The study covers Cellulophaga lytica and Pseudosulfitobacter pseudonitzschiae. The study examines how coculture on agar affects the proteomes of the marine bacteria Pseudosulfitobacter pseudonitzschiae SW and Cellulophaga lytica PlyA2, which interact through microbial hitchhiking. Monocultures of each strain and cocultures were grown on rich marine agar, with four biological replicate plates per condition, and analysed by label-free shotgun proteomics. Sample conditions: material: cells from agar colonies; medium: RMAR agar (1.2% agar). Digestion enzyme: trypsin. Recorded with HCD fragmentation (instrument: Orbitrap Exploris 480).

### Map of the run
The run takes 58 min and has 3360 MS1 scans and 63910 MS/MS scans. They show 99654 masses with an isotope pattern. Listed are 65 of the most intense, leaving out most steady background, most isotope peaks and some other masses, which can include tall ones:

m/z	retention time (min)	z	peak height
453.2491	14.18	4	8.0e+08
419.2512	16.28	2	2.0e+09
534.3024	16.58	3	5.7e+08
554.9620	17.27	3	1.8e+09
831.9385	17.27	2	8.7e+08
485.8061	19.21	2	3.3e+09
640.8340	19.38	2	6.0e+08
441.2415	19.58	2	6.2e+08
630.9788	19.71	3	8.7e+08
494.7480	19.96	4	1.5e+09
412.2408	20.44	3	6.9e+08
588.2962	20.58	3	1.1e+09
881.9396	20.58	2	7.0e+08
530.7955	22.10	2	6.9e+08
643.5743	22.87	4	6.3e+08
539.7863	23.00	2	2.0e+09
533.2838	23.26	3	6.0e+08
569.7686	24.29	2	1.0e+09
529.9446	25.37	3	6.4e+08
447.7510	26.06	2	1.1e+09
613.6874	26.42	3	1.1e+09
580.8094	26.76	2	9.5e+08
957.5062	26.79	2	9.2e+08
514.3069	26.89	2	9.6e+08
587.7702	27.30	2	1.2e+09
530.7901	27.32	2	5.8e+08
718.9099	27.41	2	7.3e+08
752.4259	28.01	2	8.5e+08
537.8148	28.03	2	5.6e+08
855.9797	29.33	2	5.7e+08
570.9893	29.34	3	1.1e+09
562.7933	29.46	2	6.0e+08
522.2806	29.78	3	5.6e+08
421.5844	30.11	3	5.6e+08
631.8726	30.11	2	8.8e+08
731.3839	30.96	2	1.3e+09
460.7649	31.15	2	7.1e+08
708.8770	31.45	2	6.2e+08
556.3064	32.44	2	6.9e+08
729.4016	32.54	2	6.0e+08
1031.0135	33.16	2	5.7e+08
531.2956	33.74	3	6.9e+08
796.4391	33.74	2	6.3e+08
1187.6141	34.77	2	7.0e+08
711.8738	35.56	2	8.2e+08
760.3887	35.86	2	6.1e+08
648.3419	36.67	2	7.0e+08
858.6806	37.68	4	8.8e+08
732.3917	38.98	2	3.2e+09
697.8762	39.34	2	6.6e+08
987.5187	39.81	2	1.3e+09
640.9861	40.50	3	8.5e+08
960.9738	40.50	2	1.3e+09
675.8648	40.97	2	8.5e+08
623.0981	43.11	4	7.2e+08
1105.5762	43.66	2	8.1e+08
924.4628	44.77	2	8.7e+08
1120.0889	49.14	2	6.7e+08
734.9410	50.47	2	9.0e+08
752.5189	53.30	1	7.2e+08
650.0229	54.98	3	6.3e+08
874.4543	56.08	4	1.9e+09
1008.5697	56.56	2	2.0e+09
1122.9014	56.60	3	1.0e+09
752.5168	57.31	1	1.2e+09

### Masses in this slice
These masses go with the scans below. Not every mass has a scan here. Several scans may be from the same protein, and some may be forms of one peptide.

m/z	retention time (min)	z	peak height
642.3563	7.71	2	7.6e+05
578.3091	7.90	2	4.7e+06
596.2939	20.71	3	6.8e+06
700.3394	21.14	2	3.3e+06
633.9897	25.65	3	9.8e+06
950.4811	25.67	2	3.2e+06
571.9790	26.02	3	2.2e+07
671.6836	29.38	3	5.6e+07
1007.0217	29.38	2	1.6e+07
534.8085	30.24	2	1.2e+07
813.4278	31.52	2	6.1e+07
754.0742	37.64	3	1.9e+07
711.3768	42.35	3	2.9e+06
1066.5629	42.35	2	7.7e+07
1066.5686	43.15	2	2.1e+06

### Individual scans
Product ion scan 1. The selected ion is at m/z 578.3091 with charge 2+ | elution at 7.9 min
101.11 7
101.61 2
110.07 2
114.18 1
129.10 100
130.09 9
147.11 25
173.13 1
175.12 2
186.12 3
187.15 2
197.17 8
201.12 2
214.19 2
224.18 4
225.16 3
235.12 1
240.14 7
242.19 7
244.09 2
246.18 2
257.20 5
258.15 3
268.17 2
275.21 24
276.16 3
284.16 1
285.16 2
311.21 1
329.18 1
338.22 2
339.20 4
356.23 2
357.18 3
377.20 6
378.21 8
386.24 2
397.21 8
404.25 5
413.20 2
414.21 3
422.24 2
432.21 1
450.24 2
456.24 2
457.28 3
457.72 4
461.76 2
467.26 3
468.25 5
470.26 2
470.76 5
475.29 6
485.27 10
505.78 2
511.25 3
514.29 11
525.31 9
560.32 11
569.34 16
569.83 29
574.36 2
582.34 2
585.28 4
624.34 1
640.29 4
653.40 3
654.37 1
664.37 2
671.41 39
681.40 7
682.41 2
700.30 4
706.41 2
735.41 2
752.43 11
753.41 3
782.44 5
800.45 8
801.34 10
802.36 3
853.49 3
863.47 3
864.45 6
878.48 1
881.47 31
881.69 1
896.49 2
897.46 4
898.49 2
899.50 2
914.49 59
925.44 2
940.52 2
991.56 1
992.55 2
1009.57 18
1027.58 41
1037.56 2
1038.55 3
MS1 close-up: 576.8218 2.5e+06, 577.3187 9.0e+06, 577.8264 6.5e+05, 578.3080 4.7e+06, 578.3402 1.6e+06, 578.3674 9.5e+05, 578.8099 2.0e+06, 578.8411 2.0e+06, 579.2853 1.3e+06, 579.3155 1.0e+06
Peptide: KIITDEHSGR (90%)
Matched peaks: 101.11 (a1); 110.07 (imm H); 175.12 (y1); 214.19 (a2); 224.18 (b2-H2O); 225.16 (b2-NH3); 242.19 (b2); 456.24 (y4); 457.72 (y8^2); 585.28 (y5); 700.30 (y6); 801.34 (y7)
Looks chimeric with: KLNEPVAEKK/2 at m/z 578.34, with 147.11 (y1); 275.21 (y2); 356.23 (b3); 404.25 (y3); 475.29 (y4); 485.27 (b4); 574.36 (y5); 671.41 (y6); 681.40 (b6); 752.43 (b7); 800.45 (y7); 881.47 (b8); 1009.57 (b9); 1027.58 (y9)

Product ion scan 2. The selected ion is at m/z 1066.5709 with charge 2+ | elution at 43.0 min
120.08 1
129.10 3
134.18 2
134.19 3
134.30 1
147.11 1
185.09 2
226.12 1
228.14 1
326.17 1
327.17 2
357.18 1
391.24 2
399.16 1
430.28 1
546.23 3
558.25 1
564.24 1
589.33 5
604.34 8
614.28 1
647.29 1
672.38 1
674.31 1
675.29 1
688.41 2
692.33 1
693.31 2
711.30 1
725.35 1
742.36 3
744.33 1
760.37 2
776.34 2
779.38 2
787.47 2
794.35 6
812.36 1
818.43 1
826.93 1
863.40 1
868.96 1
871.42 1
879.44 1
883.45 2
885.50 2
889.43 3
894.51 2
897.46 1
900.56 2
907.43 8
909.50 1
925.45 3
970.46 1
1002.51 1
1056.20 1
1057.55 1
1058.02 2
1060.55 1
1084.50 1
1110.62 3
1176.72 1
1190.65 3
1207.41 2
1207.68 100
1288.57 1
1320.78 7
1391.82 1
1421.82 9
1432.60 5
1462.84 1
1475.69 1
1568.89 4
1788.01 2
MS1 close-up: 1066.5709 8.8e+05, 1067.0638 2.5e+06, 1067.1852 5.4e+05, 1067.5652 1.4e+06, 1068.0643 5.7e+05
Peptide: GASGGSFFTIPPQVQVEIAAR (90%)
Matched peaks: 120.08 (imm F); 226.12 (internal-PQ); 228.14 (internal-QV); 357.18 (internal-QVE); 399.16 (b6-H2O); 430.28 (y4); 546.23 (b7-H2O); 564.24 (b7); 604.34 (y11^2); 693.31 (b8-H2O); 711.30 (b8); 794.35 (b9-H2O); 812.36 (b9); 885.50 (y8); 907.43 (b10-H2O); 925.45 (b10); 1002.51 (y19^2); 1057.55 (p-H2O^2); 1110.62 (y10); 1190.65 (y11-NH3); 1207.68 (y11); 1320.78 (y12); 1421.82 (y13); 1568.89 (y14)
Looks chimeric with: AATTPVEANTYLIVVPTPFK/2 at m/z 1066.58, with 147.11 (y1); 391.24 (y3); 589.33 (y5); 787.47 (y7); 1462.84 (y13)

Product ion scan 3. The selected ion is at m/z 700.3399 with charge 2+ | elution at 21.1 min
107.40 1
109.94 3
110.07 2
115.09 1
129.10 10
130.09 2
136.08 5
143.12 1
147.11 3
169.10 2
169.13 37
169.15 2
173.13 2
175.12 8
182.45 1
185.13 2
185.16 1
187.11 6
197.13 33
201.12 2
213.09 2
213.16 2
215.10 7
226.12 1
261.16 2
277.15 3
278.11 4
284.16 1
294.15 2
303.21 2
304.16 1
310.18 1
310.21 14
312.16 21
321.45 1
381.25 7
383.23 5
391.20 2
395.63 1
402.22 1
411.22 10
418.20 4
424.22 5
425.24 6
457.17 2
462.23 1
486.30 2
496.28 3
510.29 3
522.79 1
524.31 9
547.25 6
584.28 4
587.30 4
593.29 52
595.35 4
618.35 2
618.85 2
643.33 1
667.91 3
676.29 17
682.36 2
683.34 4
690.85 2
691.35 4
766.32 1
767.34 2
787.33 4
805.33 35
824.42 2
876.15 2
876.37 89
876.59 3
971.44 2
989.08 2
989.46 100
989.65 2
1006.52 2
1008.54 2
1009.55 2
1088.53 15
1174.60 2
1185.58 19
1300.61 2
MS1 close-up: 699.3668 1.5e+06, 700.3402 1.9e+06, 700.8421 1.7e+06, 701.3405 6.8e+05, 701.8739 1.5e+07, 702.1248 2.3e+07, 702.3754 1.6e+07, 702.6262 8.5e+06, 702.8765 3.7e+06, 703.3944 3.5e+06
Peptide: VDPVLAEEENER (99%)
Matched peaks: 169.13 (internal-PV-CO); 175.12 (y1); 185.13 (internal-LA); 185.16 (internal-VL-CO); 187.11 (a2); 197.13 (internal-PV); 213.09 (internal-DP); 213.16 (internal-VL); 215.10 (b2); 284.16 (a3); 294.15 (b3-H2O); 304.16 (y2); 310.21 (internal-PVL); 312.16 (b3); 381.25 (internal-PVLA); 383.23 (a4); 411.22 (b4); 418.20 (y3); 425.24 (internal-DPVL); 510.29 (internal-PVLAE); 524.31 (b5); 547.25 (y4); 584.28 (y10-H2O^2); 593.29 (y10^2); 595.35 (b6); 676.29 (y5); 787.33 (y6-H2O); 805.33 (y6); 876.37 (y7); 971.44 (y8-H2O); 989.46 (y8); 1088.53 (y9); 1185.58 (y10); 1300.61 (y11)

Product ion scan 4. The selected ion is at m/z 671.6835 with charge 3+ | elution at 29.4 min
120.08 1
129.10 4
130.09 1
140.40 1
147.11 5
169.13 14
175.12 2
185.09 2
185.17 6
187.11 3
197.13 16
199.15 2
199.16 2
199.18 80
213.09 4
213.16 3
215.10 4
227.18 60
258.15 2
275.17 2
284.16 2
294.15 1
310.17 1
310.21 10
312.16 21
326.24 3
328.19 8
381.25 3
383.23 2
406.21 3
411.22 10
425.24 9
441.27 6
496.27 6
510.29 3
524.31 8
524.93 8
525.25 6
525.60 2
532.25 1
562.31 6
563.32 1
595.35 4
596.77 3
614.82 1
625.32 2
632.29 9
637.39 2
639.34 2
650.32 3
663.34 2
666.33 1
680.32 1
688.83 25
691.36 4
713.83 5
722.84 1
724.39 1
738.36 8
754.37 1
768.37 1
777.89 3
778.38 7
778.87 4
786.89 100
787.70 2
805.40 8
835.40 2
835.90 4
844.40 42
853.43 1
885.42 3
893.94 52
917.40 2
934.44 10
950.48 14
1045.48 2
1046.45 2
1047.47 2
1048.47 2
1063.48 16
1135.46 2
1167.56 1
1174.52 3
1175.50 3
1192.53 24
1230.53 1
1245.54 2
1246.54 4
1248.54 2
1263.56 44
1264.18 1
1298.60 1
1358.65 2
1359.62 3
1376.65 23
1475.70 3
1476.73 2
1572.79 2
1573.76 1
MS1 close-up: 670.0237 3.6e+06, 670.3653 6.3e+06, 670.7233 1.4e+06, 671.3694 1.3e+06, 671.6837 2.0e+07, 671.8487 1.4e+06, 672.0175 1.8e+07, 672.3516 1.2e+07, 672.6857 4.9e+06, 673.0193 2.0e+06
Peptide: ILVDPVLAEEENERMQK (99%)
Matched peaks: 129.10 (y1-H2O); 130.09 (y1-NH3); 147.11 (y1); 169.13 (internal-PV-CO); 185.09 (internal-DP-CO); 185.17 (internal-LV-CO); 187.11 (internal-VD-CO); 197.13 (internal-PV); 199.18 (a2); 213.09 (internal-DP); 213.16 (internal-LV); 215.10 (internal-VD); 227.18 (b2); 258.15 (y2-NH3); 275.17 (y2); 310.21 (internal-PVL); 312.16 (internal-VDP); 326.24 (b3); 328.19 (internal-LVD); 381.25 (internal-PVLA); 406.21 (y3); 411.22 (internal-VDPV); 425.24 (internal-LVDP); 441.27 (b4); 510.29 (internal-PVLAE); 532.25 (y8^2); 562.31 (y4); 596.77 (y9^2); 632.29 (y10^2); 637.39 (b6); 639.34 (internal-PVLAEE); 680.32 (y11-NH3^2); 688.83 (y11^2); 691.36 (y5); 738.36 (y12^2); 777.89 (y13-H2O^2); 778.38 (y13-NH3^2); 786.89 (y13^2); 805.40 (y6); 835.40 (y14-H2O^2); 835.90 (y14-NH3^2); 844.40 (y14^2); 885.42 (y15-NH3^2); 893.94 (y15^2); 917.40 (y7-NH3); 934.44 (y7); 950.48 (y16^2); 1045.48 (y8-H2O); 1046.45 (y8-NH3); 1063.48 (y8); 1174.52 (y9-H2O); 1175.50 (y9-NH3); 1192.53 (y9); 1245.54 (y10-H2O); 1246.54 (y10-NH3); 1263.56 (y10); 1358.65 (y11-H2O); 1359.62 (y11-NH3); 1376.65 (y11); 1572.79 (y13)

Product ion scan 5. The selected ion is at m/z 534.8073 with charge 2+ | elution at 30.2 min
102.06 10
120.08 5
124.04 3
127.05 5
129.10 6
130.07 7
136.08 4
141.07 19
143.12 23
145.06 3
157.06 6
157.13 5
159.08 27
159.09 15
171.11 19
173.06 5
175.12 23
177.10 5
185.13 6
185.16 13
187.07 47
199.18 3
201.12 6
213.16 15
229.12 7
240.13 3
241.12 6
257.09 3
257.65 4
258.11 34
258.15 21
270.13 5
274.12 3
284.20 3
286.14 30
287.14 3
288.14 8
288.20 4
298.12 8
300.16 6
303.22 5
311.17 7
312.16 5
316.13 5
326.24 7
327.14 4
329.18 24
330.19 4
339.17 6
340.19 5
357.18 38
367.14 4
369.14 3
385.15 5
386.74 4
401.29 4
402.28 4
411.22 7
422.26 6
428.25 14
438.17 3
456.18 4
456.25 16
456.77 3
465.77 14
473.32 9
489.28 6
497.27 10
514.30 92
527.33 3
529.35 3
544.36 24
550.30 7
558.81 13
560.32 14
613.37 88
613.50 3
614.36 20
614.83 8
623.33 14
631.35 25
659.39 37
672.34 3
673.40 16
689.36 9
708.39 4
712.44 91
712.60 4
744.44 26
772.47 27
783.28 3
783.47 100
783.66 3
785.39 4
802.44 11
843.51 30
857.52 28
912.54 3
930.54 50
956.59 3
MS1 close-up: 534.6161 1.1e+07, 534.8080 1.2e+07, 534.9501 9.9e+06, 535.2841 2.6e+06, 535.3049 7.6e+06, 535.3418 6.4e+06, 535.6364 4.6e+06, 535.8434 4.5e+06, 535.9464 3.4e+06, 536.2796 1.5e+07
Peptide: N(deam)GLAVVPIER (99%)
Matched peaks: 102.06 (imm E); 145.06 (a2); 173.06 (b2); 175.12 (y1); 258.15 (a3); 284.20 (internal-LAV); 286.14 (b3); 287.14 (y2-NH3); 329.18 (a4); 339.17 (b4-H2O); 340.19 (internal-PIE); 357.18 (b4); 428.25 (a5); 456.25 (b5); 497.27 (y4-NH3); 514.30 (y4); 613.37 (y5); 712.44 (y6); 783.47 (y7)

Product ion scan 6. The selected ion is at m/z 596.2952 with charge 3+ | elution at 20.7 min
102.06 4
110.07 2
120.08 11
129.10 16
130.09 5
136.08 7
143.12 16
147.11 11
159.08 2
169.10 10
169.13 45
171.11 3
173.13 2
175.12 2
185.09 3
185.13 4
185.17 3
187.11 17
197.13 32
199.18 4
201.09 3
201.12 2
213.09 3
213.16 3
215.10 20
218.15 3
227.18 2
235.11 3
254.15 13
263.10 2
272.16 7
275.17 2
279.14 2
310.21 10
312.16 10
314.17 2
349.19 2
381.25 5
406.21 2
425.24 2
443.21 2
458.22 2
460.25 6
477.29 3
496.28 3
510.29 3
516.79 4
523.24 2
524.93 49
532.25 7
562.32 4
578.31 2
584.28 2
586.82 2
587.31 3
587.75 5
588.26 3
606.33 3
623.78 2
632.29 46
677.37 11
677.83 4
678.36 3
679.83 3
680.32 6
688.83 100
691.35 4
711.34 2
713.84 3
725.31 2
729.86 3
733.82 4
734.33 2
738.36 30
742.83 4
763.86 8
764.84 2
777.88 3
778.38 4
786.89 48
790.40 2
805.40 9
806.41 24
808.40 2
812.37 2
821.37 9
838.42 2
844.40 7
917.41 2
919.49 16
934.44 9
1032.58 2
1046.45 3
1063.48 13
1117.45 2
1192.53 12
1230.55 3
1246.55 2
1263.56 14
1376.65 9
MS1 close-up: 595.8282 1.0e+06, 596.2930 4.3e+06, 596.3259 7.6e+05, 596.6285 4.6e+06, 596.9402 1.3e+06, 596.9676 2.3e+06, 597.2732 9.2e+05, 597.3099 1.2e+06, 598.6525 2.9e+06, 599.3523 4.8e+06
Compared with scan 4, this peptide measures about 226.16 Da lighter. The peaks in common include scan 4's y9, y10, y10^2, y11, y11^2, y12^2, y13^2 and y14^2. Moved by the same mass: that scan's b4 to 215.10 (b2 here).
Peptide: VDPVLAEEENERMQK (99%)
Matched peaks: 102.06 (imm E); 129.10 (y1-H2O); 130.09 (y1-NH3); 147.11 (y1); 169.13 (internal-PV-CO); 185.09 (internal-DP-CO); 185.13 (internal-LA); 185.17 (internal-VL-CO); 187.11 (a2); 197.13 (internal-PV); 201.09 (internal-AE); 213.09 (internal-DP); 213.16 (internal-VL); 215.10 (b2); 275.17 (y2); 310.21 (internal-PVL); 312.16 (b3); 314.17 (internal-LAE); 381.25 (internal-PVLA); 406.21 (y3); 425.24 (internal-DPVL); 510.29 (internal-PVLAE); 523.24 (y8-H2O^2); 524.93 (y13^3); 532.25 (y8^2); 562.32 (y4); 623.78 (y10-NH3^2); 632.29 (y10^2); 679.83 (y11-H2O^2); 680.32 (y11-NH3^2); 688.83 (y11^2); 691.35 (y5); 738.36 (y12^2); 777.88 (y13-H2O^2); 778.38 (y13-NH3^2); 786.89 (y13^2); 805.40 (y6); 812.37 (b14-NH3^2); 844.40 (y14^2); 917.41 (y7-NH3); 934.44 (y7); 1046.45 (y8-NH3); 1063.48 (y8); 1192.53 (y9); 1263.56 (y10); 1376.65 (y11)

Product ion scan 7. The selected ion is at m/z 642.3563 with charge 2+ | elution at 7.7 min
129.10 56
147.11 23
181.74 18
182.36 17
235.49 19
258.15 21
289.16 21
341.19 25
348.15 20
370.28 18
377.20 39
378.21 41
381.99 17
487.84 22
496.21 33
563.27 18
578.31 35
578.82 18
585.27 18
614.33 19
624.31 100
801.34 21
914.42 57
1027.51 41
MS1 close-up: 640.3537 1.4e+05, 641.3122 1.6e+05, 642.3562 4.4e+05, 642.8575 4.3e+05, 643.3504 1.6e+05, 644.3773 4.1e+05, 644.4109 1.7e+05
Relative to scan 1, the neutral mass is about 128.09 Da heavier. The peaks in common include scan 1's y5 and y7. Shifted by that mass: scan 1's b2 to 370.28 (b3 here).
Peptide: KKIITDEHSGR (99%)
Matched peaks: 370.28 (b3); 578.31 (y10^2); 585.27 (y5); 801.34 (y7); 914.42 (y8); 1027.51 (y9)

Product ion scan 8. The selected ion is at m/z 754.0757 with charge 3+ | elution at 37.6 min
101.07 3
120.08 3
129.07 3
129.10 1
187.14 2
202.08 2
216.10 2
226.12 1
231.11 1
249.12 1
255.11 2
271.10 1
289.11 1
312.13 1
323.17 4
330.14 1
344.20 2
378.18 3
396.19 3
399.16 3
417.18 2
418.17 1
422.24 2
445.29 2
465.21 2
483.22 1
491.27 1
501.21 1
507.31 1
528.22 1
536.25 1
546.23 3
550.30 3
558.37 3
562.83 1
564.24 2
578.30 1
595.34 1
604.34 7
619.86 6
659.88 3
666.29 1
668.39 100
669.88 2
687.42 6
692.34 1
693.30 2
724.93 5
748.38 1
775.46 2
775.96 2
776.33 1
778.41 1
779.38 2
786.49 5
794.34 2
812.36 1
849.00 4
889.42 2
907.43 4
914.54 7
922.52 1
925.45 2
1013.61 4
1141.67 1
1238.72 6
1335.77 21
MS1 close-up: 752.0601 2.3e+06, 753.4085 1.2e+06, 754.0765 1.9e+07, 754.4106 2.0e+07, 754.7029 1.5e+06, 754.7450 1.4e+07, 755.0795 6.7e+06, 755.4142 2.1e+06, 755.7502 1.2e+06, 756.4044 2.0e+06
Compared with scan 2, this peptide measures about 128.08 Da heavier. The peaks in common include scan 2's b7, b9 and b10. Moved by the same mass, divided by the ion's charge: that scan's y10 to 1238.72 (y11 here), y11 to 1335.77 (y12 here), y11^2 to 668.39 (y12^2 here).
Peptide: GASGGSFFTIPPQVQVEIAARK (99%)
Matched peaks: 101.07 (a2); 120.08 (imm F); 129.07 (b2); 129.10 (y1-H2O); 202.08 (internal-SGG); 216.10 (b3); 226.12 (internal-PQ); 231.11 (internal-FT-H2O); 249.12 (internal-FT); 255.11 (b4-H2O); 289.11 (internal-SGGS); 312.13 (b5-H2O); 323.17 (internal-PPQ); 330.14 (b5); 378.18 (internal-FFT-H2O); 396.19 (internal-FFT); 399.16 (b6-H2O); 417.18 (b6); 422.24 (internal-PPQV); 445.29 (y4); 483.22 (internal-SFFT); 507.31 (y9^2); 536.25 (a7); 546.23 (b7-H2O); 550.30 (internal-PPQVQ); 558.37 (y5); 562.83 (y10-NH3^2); 564.24 (b7); 619.86 (y11^2); 659.88 (y12-NH3^2); 668.39 (y12^2); 687.42 (y6); 693.30 (b8-H2O); 724.93 (y13^2); 775.46 (y14^2); 775.96 (y14^2 isotope); 786.49 (y7); 794.34 (b9-H2O); 812.36 (b9); 849.00 (y15^2); 907.43 (b10-H2O); 914.54 (y8); 922.52 (y16^2); 925.45 (b10); 1013.61 (y9); 1141.67 (y10); 1238.72 (y11); 1335.77 (y12)

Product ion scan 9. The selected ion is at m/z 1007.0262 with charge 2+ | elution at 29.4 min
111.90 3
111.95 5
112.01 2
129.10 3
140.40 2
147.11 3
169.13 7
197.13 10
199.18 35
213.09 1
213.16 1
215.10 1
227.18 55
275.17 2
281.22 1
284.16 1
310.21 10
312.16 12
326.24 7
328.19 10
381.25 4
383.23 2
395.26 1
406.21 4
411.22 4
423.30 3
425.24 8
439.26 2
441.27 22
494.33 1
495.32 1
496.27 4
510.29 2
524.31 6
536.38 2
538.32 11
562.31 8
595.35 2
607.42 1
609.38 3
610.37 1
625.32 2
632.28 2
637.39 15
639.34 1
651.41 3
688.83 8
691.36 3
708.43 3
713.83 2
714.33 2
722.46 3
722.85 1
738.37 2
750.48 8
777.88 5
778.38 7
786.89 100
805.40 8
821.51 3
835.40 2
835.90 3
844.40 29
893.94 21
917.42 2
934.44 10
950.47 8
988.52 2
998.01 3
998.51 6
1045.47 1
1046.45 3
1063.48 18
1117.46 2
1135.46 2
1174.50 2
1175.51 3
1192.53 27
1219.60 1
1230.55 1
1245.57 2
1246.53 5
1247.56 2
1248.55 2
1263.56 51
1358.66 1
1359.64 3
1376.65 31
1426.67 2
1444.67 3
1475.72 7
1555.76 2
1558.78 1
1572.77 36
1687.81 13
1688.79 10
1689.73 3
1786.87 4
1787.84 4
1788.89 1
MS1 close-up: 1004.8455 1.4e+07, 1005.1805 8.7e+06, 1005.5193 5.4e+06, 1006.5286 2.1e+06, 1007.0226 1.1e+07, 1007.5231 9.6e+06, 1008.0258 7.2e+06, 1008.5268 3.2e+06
The same neutral mass as scan 4, at another charge and at about the same time. Shared peaks include that scan's y11, y11^2, y12^2, y13, y13^2, y14^2, y15^2 and y16^2.
Peptide: ILVDPVLAEEENERMQK (99%)
Matched peaks: 129.10 (y1-H2O); 147.11 (y1); 169.13 (internal-PV-CO); 197.13 (internal-PV); 199.18 (a2); 213.09 (internal-DP); 213.16 (internal-LV); 215.10 (internal-VD); 227.18 (b2); 275.17 (y2); 310.21 (internal-PVL); 312.16 (internal-VDP); 326.24 (b3); 328.19 (internal-LVD); 381.25 (internal-PVLA); 406.21 (y3); 411.22 (internal-VDPV); 425.24 (internal-LVDP); 441.27 (b4); 538.32 (b5); 562.31 (y4); 632.28 (y10^2); 637.39 (b6); 639.34 (internal-PVLAEE); 688.83 (y11^2); 691.36 (y5); 738.37 (y12^2); 750.48 (b7); 777.88 (y13-H2O^2); 778.38 (y13-NH3^2); 786.89 (y13^2); 805.40 (y6); 821.51 (b8); 835.40 (y14-H2O^2); 835.90 (y14-H2O^2 isotope); 844.40 (y14^2); 893.94 (y15^2); 917.42 (y7-NH3); 934.44 (y7); 950.47 (y16^2); 998.01 (p-H2O^2); 998.51 (p-NH3^2); 1045.47 (y8-H2O); 1063.48 (y8); 1192.53 (y9); 1246.53 (y10-NH3); 1263.56 (y10); 1376.65 (y11); 1475.72 (y12); 1555.76 (y13-NH3); 1572.77 (y13); 1687.81 (y14); 1786.87 (y15)

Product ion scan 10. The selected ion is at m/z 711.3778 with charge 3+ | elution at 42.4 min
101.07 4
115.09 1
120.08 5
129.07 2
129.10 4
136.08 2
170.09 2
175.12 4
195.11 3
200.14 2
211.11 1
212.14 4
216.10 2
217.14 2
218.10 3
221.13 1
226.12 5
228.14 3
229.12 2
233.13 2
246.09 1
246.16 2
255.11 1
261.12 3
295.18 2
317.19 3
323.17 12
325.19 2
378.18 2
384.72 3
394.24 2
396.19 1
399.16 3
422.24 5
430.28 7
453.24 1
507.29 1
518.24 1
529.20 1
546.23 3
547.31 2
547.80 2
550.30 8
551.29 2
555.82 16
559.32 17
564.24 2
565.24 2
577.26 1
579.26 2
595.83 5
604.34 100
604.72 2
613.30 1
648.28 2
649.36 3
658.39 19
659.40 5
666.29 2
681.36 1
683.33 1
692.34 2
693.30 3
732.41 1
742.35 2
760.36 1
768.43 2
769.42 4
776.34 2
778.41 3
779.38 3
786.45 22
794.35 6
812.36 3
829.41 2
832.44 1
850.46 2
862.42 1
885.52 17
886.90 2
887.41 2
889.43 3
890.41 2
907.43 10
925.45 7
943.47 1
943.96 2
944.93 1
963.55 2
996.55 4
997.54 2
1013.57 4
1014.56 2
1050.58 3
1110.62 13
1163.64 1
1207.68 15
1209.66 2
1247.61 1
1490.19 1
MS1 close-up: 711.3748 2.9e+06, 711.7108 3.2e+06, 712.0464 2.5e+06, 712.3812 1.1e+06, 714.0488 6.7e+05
The same neutral mass as scan 2, at another charge. The peaks in common include that scan's b7, b9, b10, y4, y8, y10, y11 and y11^2.
Peptide: GASGGSFFTIPPQVQVEIAAR (99%)
Matched peaks: 101.07 (a2); 120.08 (imm F); 129.07 (b2); 175.12 (y1); 195.11 (internal-PP); 200.14 (internal-QV-CO); 216.10 (b3); 226.12 (internal-PQ); 228.14 (internal-QV); 246.16 (y2); 255.11 (b4-H2O); 317.19 (y3); 323.17 (internal-PPQ); 325.19 (internal-PQV); 378.18 (internal-FFT-H2O); 384.72 (y7-H2O^2); 396.19 (internal-FFT); 399.16 (b6-H2O); 422.24 (internal-PPQV); 430.28 (y4); 453.24 (internal-PQVQ); 507.29 (y9^2); 546.23 (b7-H2O); 547.31 (y10-NH3^2); 550.30 (internal-PPQVQ); 555.82 (y10^2); 559.32 (y5); 564.24 (b7); 595.83 (y11-NH3^2); 604.34 (y11^2); 649.36 (internal-PPQVQV); 658.39 (y6); 681.36 (internal-PQVQVE); 693.30 (b8-H2O); 768.43 (y7-H2O); 769.42 (y7-NH3); 786.45 (y7); 794.35 (b9-H2O); 812.36 (b9); 885.52 (y8); 907.43 (b10-H2O); 925.45 (b10); 996.55 (y9-NH3); 1013.57 (y9); 1110.62 (y10); 1207.68 (y11); 1247.61 (b13)

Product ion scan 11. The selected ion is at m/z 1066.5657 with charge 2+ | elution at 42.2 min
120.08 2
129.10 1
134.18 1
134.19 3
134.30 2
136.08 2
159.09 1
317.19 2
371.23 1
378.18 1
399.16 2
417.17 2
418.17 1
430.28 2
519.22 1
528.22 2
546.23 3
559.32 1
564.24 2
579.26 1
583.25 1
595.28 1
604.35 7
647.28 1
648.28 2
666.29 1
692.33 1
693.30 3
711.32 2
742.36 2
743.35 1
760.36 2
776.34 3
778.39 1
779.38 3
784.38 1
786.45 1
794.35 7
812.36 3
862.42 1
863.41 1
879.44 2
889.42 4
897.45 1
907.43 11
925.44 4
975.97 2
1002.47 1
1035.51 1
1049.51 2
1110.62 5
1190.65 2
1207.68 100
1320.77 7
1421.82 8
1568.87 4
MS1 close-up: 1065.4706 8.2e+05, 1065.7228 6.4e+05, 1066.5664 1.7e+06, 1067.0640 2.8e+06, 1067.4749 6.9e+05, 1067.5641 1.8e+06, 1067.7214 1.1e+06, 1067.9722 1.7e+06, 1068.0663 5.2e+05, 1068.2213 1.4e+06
Same neutral mass as scan 10, at another charge and at about the same time. Shared peaks include scan 10's b10, y3, y4, y5, y7, y10, y11 and y11^2.
Peptide: GASGGSFFTIPPQVQVEIAAR (99%)
Matched peaks: 120.08 (imm F); 317.19 (y3); 399.16 (b6-H2O); 417.17 (b6); 430.28 (y4); 546.23 (b7-H2O); 559.32 (y5); 564.24 (b7); 604.35 (y11^2); 693.30 (b8-H2O); 711.32 (b8); 786.45 (y7); 794.35 (b9-H2O); 812.36 (b9); 897.45 (a10); 907.43 (b10-H2O); 925.44 (b10); 1110.62 (y10); 1190.65 (y11-NH3); 1207.68 (y11); 1320.77 (y12); 1421.82 (y13); 1568.87 (y14)

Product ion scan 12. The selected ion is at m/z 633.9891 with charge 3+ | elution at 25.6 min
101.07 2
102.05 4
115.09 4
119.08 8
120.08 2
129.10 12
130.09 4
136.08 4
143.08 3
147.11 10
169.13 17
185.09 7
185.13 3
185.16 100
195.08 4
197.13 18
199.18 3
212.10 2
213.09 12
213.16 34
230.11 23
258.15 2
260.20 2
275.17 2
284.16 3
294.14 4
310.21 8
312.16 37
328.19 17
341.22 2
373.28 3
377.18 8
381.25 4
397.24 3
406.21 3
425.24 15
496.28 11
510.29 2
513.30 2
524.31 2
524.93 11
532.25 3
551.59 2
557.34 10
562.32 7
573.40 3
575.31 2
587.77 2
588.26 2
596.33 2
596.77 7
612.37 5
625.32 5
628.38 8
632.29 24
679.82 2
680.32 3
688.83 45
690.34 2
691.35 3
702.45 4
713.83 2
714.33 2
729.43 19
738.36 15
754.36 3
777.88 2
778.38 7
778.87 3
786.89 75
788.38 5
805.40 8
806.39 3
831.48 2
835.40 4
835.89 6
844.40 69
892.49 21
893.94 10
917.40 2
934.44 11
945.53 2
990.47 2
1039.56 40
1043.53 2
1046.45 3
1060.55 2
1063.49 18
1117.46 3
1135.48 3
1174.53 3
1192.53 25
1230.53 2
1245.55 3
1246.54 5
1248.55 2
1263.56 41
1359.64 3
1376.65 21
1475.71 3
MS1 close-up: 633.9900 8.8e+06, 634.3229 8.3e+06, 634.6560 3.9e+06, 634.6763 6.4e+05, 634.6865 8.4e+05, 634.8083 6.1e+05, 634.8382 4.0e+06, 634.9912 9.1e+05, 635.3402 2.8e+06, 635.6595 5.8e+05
Compared with scan 6, this peptide measures about 113.08 Da heavier. Recurring here: scan 6's y10, y10^2, y11, y11^2, y12^2, y13^2, y13^3 and y14^2. Shifted by that mass: that scan's b2 to 328.19 (b3 here), b3 to 425.24 (b4 here).
Peptide: LVDPVLAEEENERMQK (99%)
Matched peaks: 101.07 (imm Q); 102.05 (imm E); 129.10 (y1-H2O); 130.09 (y1-NH3); 147.11 (y1); 169.13 (internal-PV-CO); 185.09 (internal-DP-CO); 185.13 (internal-LA); 185.16 (a2); 197.13 (internal-PV); 213.09 (internal-DP); 213.16 (b2); 258.15 (y2-NH3); 275.17 (y2); 310.21 (internal-PVL); 312.16 (internal-VDP); 328.19 (b3); 381.25 (internal-PVLA); 397.24 (a4); 406.21 (y3); 425.24 (b4); 510.29 (internal-PVLAE); 524.31 (b5); 524.93 (y13^3); 532.25 (y8^2); 562.32 (y4); 587.77 (y9-H2O^2); 588.26 (y9-NH3^2); 596.77 (y9^2); 632.29 (y10^2); 679.82 (y11-H2O^2); 680.32 (y11-NH3^2); 688.83 (y11^2); 738.36 (y12^2); 777.88 (y13-H2O^2); 778.38 (y13-NH3^2); 786.89 (y13^2); 788.38 (y6-NH3); 805.40 (y6); 835.40 (y14-H2O^2); 835.89 (y14-NH3^2); 844.40 (y14^2); 893.94 (y15^2); 934.44 (y7); 1063.49 (y8); 1174.53 (y9-H2O); 1192.53 (y9); 1245.55 (y10-H2O); 1246.54 (y10-NH3); 1263.56 (y10); 1376.65 (y11); 1475.71 (y12)

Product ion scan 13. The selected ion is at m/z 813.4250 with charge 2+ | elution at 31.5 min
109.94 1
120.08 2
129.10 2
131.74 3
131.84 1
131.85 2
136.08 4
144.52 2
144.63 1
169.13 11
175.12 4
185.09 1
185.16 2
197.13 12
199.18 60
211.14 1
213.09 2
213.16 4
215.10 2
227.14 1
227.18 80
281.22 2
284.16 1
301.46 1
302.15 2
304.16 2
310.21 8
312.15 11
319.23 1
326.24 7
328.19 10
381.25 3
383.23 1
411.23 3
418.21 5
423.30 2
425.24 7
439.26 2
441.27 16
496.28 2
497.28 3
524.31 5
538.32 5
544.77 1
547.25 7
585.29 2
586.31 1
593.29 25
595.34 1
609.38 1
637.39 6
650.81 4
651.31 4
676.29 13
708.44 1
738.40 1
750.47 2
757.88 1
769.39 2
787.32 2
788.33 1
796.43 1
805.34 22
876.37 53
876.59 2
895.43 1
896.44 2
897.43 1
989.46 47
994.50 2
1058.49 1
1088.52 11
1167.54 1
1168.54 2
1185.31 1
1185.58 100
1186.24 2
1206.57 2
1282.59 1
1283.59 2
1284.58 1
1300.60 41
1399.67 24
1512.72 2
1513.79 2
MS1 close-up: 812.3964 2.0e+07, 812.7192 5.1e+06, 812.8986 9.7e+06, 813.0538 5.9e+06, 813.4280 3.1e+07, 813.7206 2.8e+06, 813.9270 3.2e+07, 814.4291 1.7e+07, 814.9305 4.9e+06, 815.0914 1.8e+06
Relative to scan 3, the neutral mass is about 226.17 Da heavier. The peaks in common include scan 3's y5, y6, y7, y8, y9, y10, y10^2 and y11. Shifted by that mass: that scan's b2 to 441.27 (b4 here), b3 to 538.32 (b5 here), b4 to 637.39 (b6 here), b5 to 750.47 (b7 here).
Peptide: ILVDPVLAEEENER (99%)
Matched peaks: 169.13 (internal-PV-CO); 175.12 (y1); 185.09 (internal-DP-CO); 185.16 (internal-LV-CO); 197.13 (internal-PV); 199.18 (a2); 213.09 (internal-DP); 213.16 (internal-LV); 215.10 (internal-VD); 227.18 (b2); 304.16 (y2); 310.21 (internal-PVL); 312.15 (internal-VDP); 326.24 (b3); 328.19 (internal-LVD); 381.25 (internal-PVLA); 411.23 (internal-VDPV); 418.21 (y3); 425.24 (internal-LVDP); 441.27 (b4); 538.32 (b5); 544.77 (y9^2); 547.25 (y4); 593.29 (y10^2); 637.39 (b6); 650.81 (y11^2); 651.31 (y11^2 isotope); 676.29 (y5); 750.47 (b7); 805.34 (y6); 876.37 (y7); 989.46 (y8); 1088.52 (y9); 1168.54 (y10-NH3); 1185.58 (y10); 1282.59 (y11-H2O); 1283.59 (y11-NH3); 1300.60 (y11); 1399.67 (y12)

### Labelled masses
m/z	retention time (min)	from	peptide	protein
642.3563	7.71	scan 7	KKIITDEHSGR	C4-type zinc ribbon domain-containing protein (F0RAN5)
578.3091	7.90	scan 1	KIITDEHSGR	C4-type zinc ribbon domain-containing protein (F0RAN5)
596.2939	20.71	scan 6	VDPVLAEEENERMQK	C4-type zinc ribbon domain-containing protein (F0RAN5)
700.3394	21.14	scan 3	VDPVLAEEENER	C4-type zinc ribbon domain-containing protein (F0RAN5)
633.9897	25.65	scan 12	LVDPVLAEEENERMQK	C4-type zinc ribbon domain-containing protein (F0RAN5)
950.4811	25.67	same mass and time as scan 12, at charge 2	LVDPVLAEEENERMQK	C4-type zinc ribbon domain-containing protein (F0RAN5)
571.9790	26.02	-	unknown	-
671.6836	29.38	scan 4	ILVDPVLAEEENERMQK	C4-type zinc ribbon domain-containing protein (F0RAN5)
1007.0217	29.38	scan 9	ILVDPVLAEEENERMQK	C4-type zinc ribbon domain-containing protein (F0RAN5)
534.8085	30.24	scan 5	N(deam)GLAVVPIER	C4-type zinc ribbon domain-containing protein (F0RAN5)
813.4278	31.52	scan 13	ILVDPVLAEEENER	C4-type zinc ribbon domain-containing protein (F0RAN5)
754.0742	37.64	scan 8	GASGGSFFTIPPQVQVEIAARK	C4-type zinc ribbon domain-containing protein (F0RAN5)
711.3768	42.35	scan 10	GASGGSFFTIPPQVQVEIAAR	C4-type zinc ribbon domain-containing protein (F0RAN5)
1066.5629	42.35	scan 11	GASGGSFFTIPPQVQVEIAAR	C4-type zinc ribbon domain-containing protein (F0RAN5)
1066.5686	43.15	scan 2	GASGGSFFTIPPQVQVEIAAR	C4-type zinc ribbon domain-containing protein (F0RAN5)

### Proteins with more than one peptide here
- Scans 1, 2, 3, 4, 5, 6, 7, 8, 9, 10, 11, 12 and 13: 10 peptides of C4-type zinc ribbon domain-containing protein (Celly_0593, F0RAN5). These scans cover residues 196-254 of its 259 residues.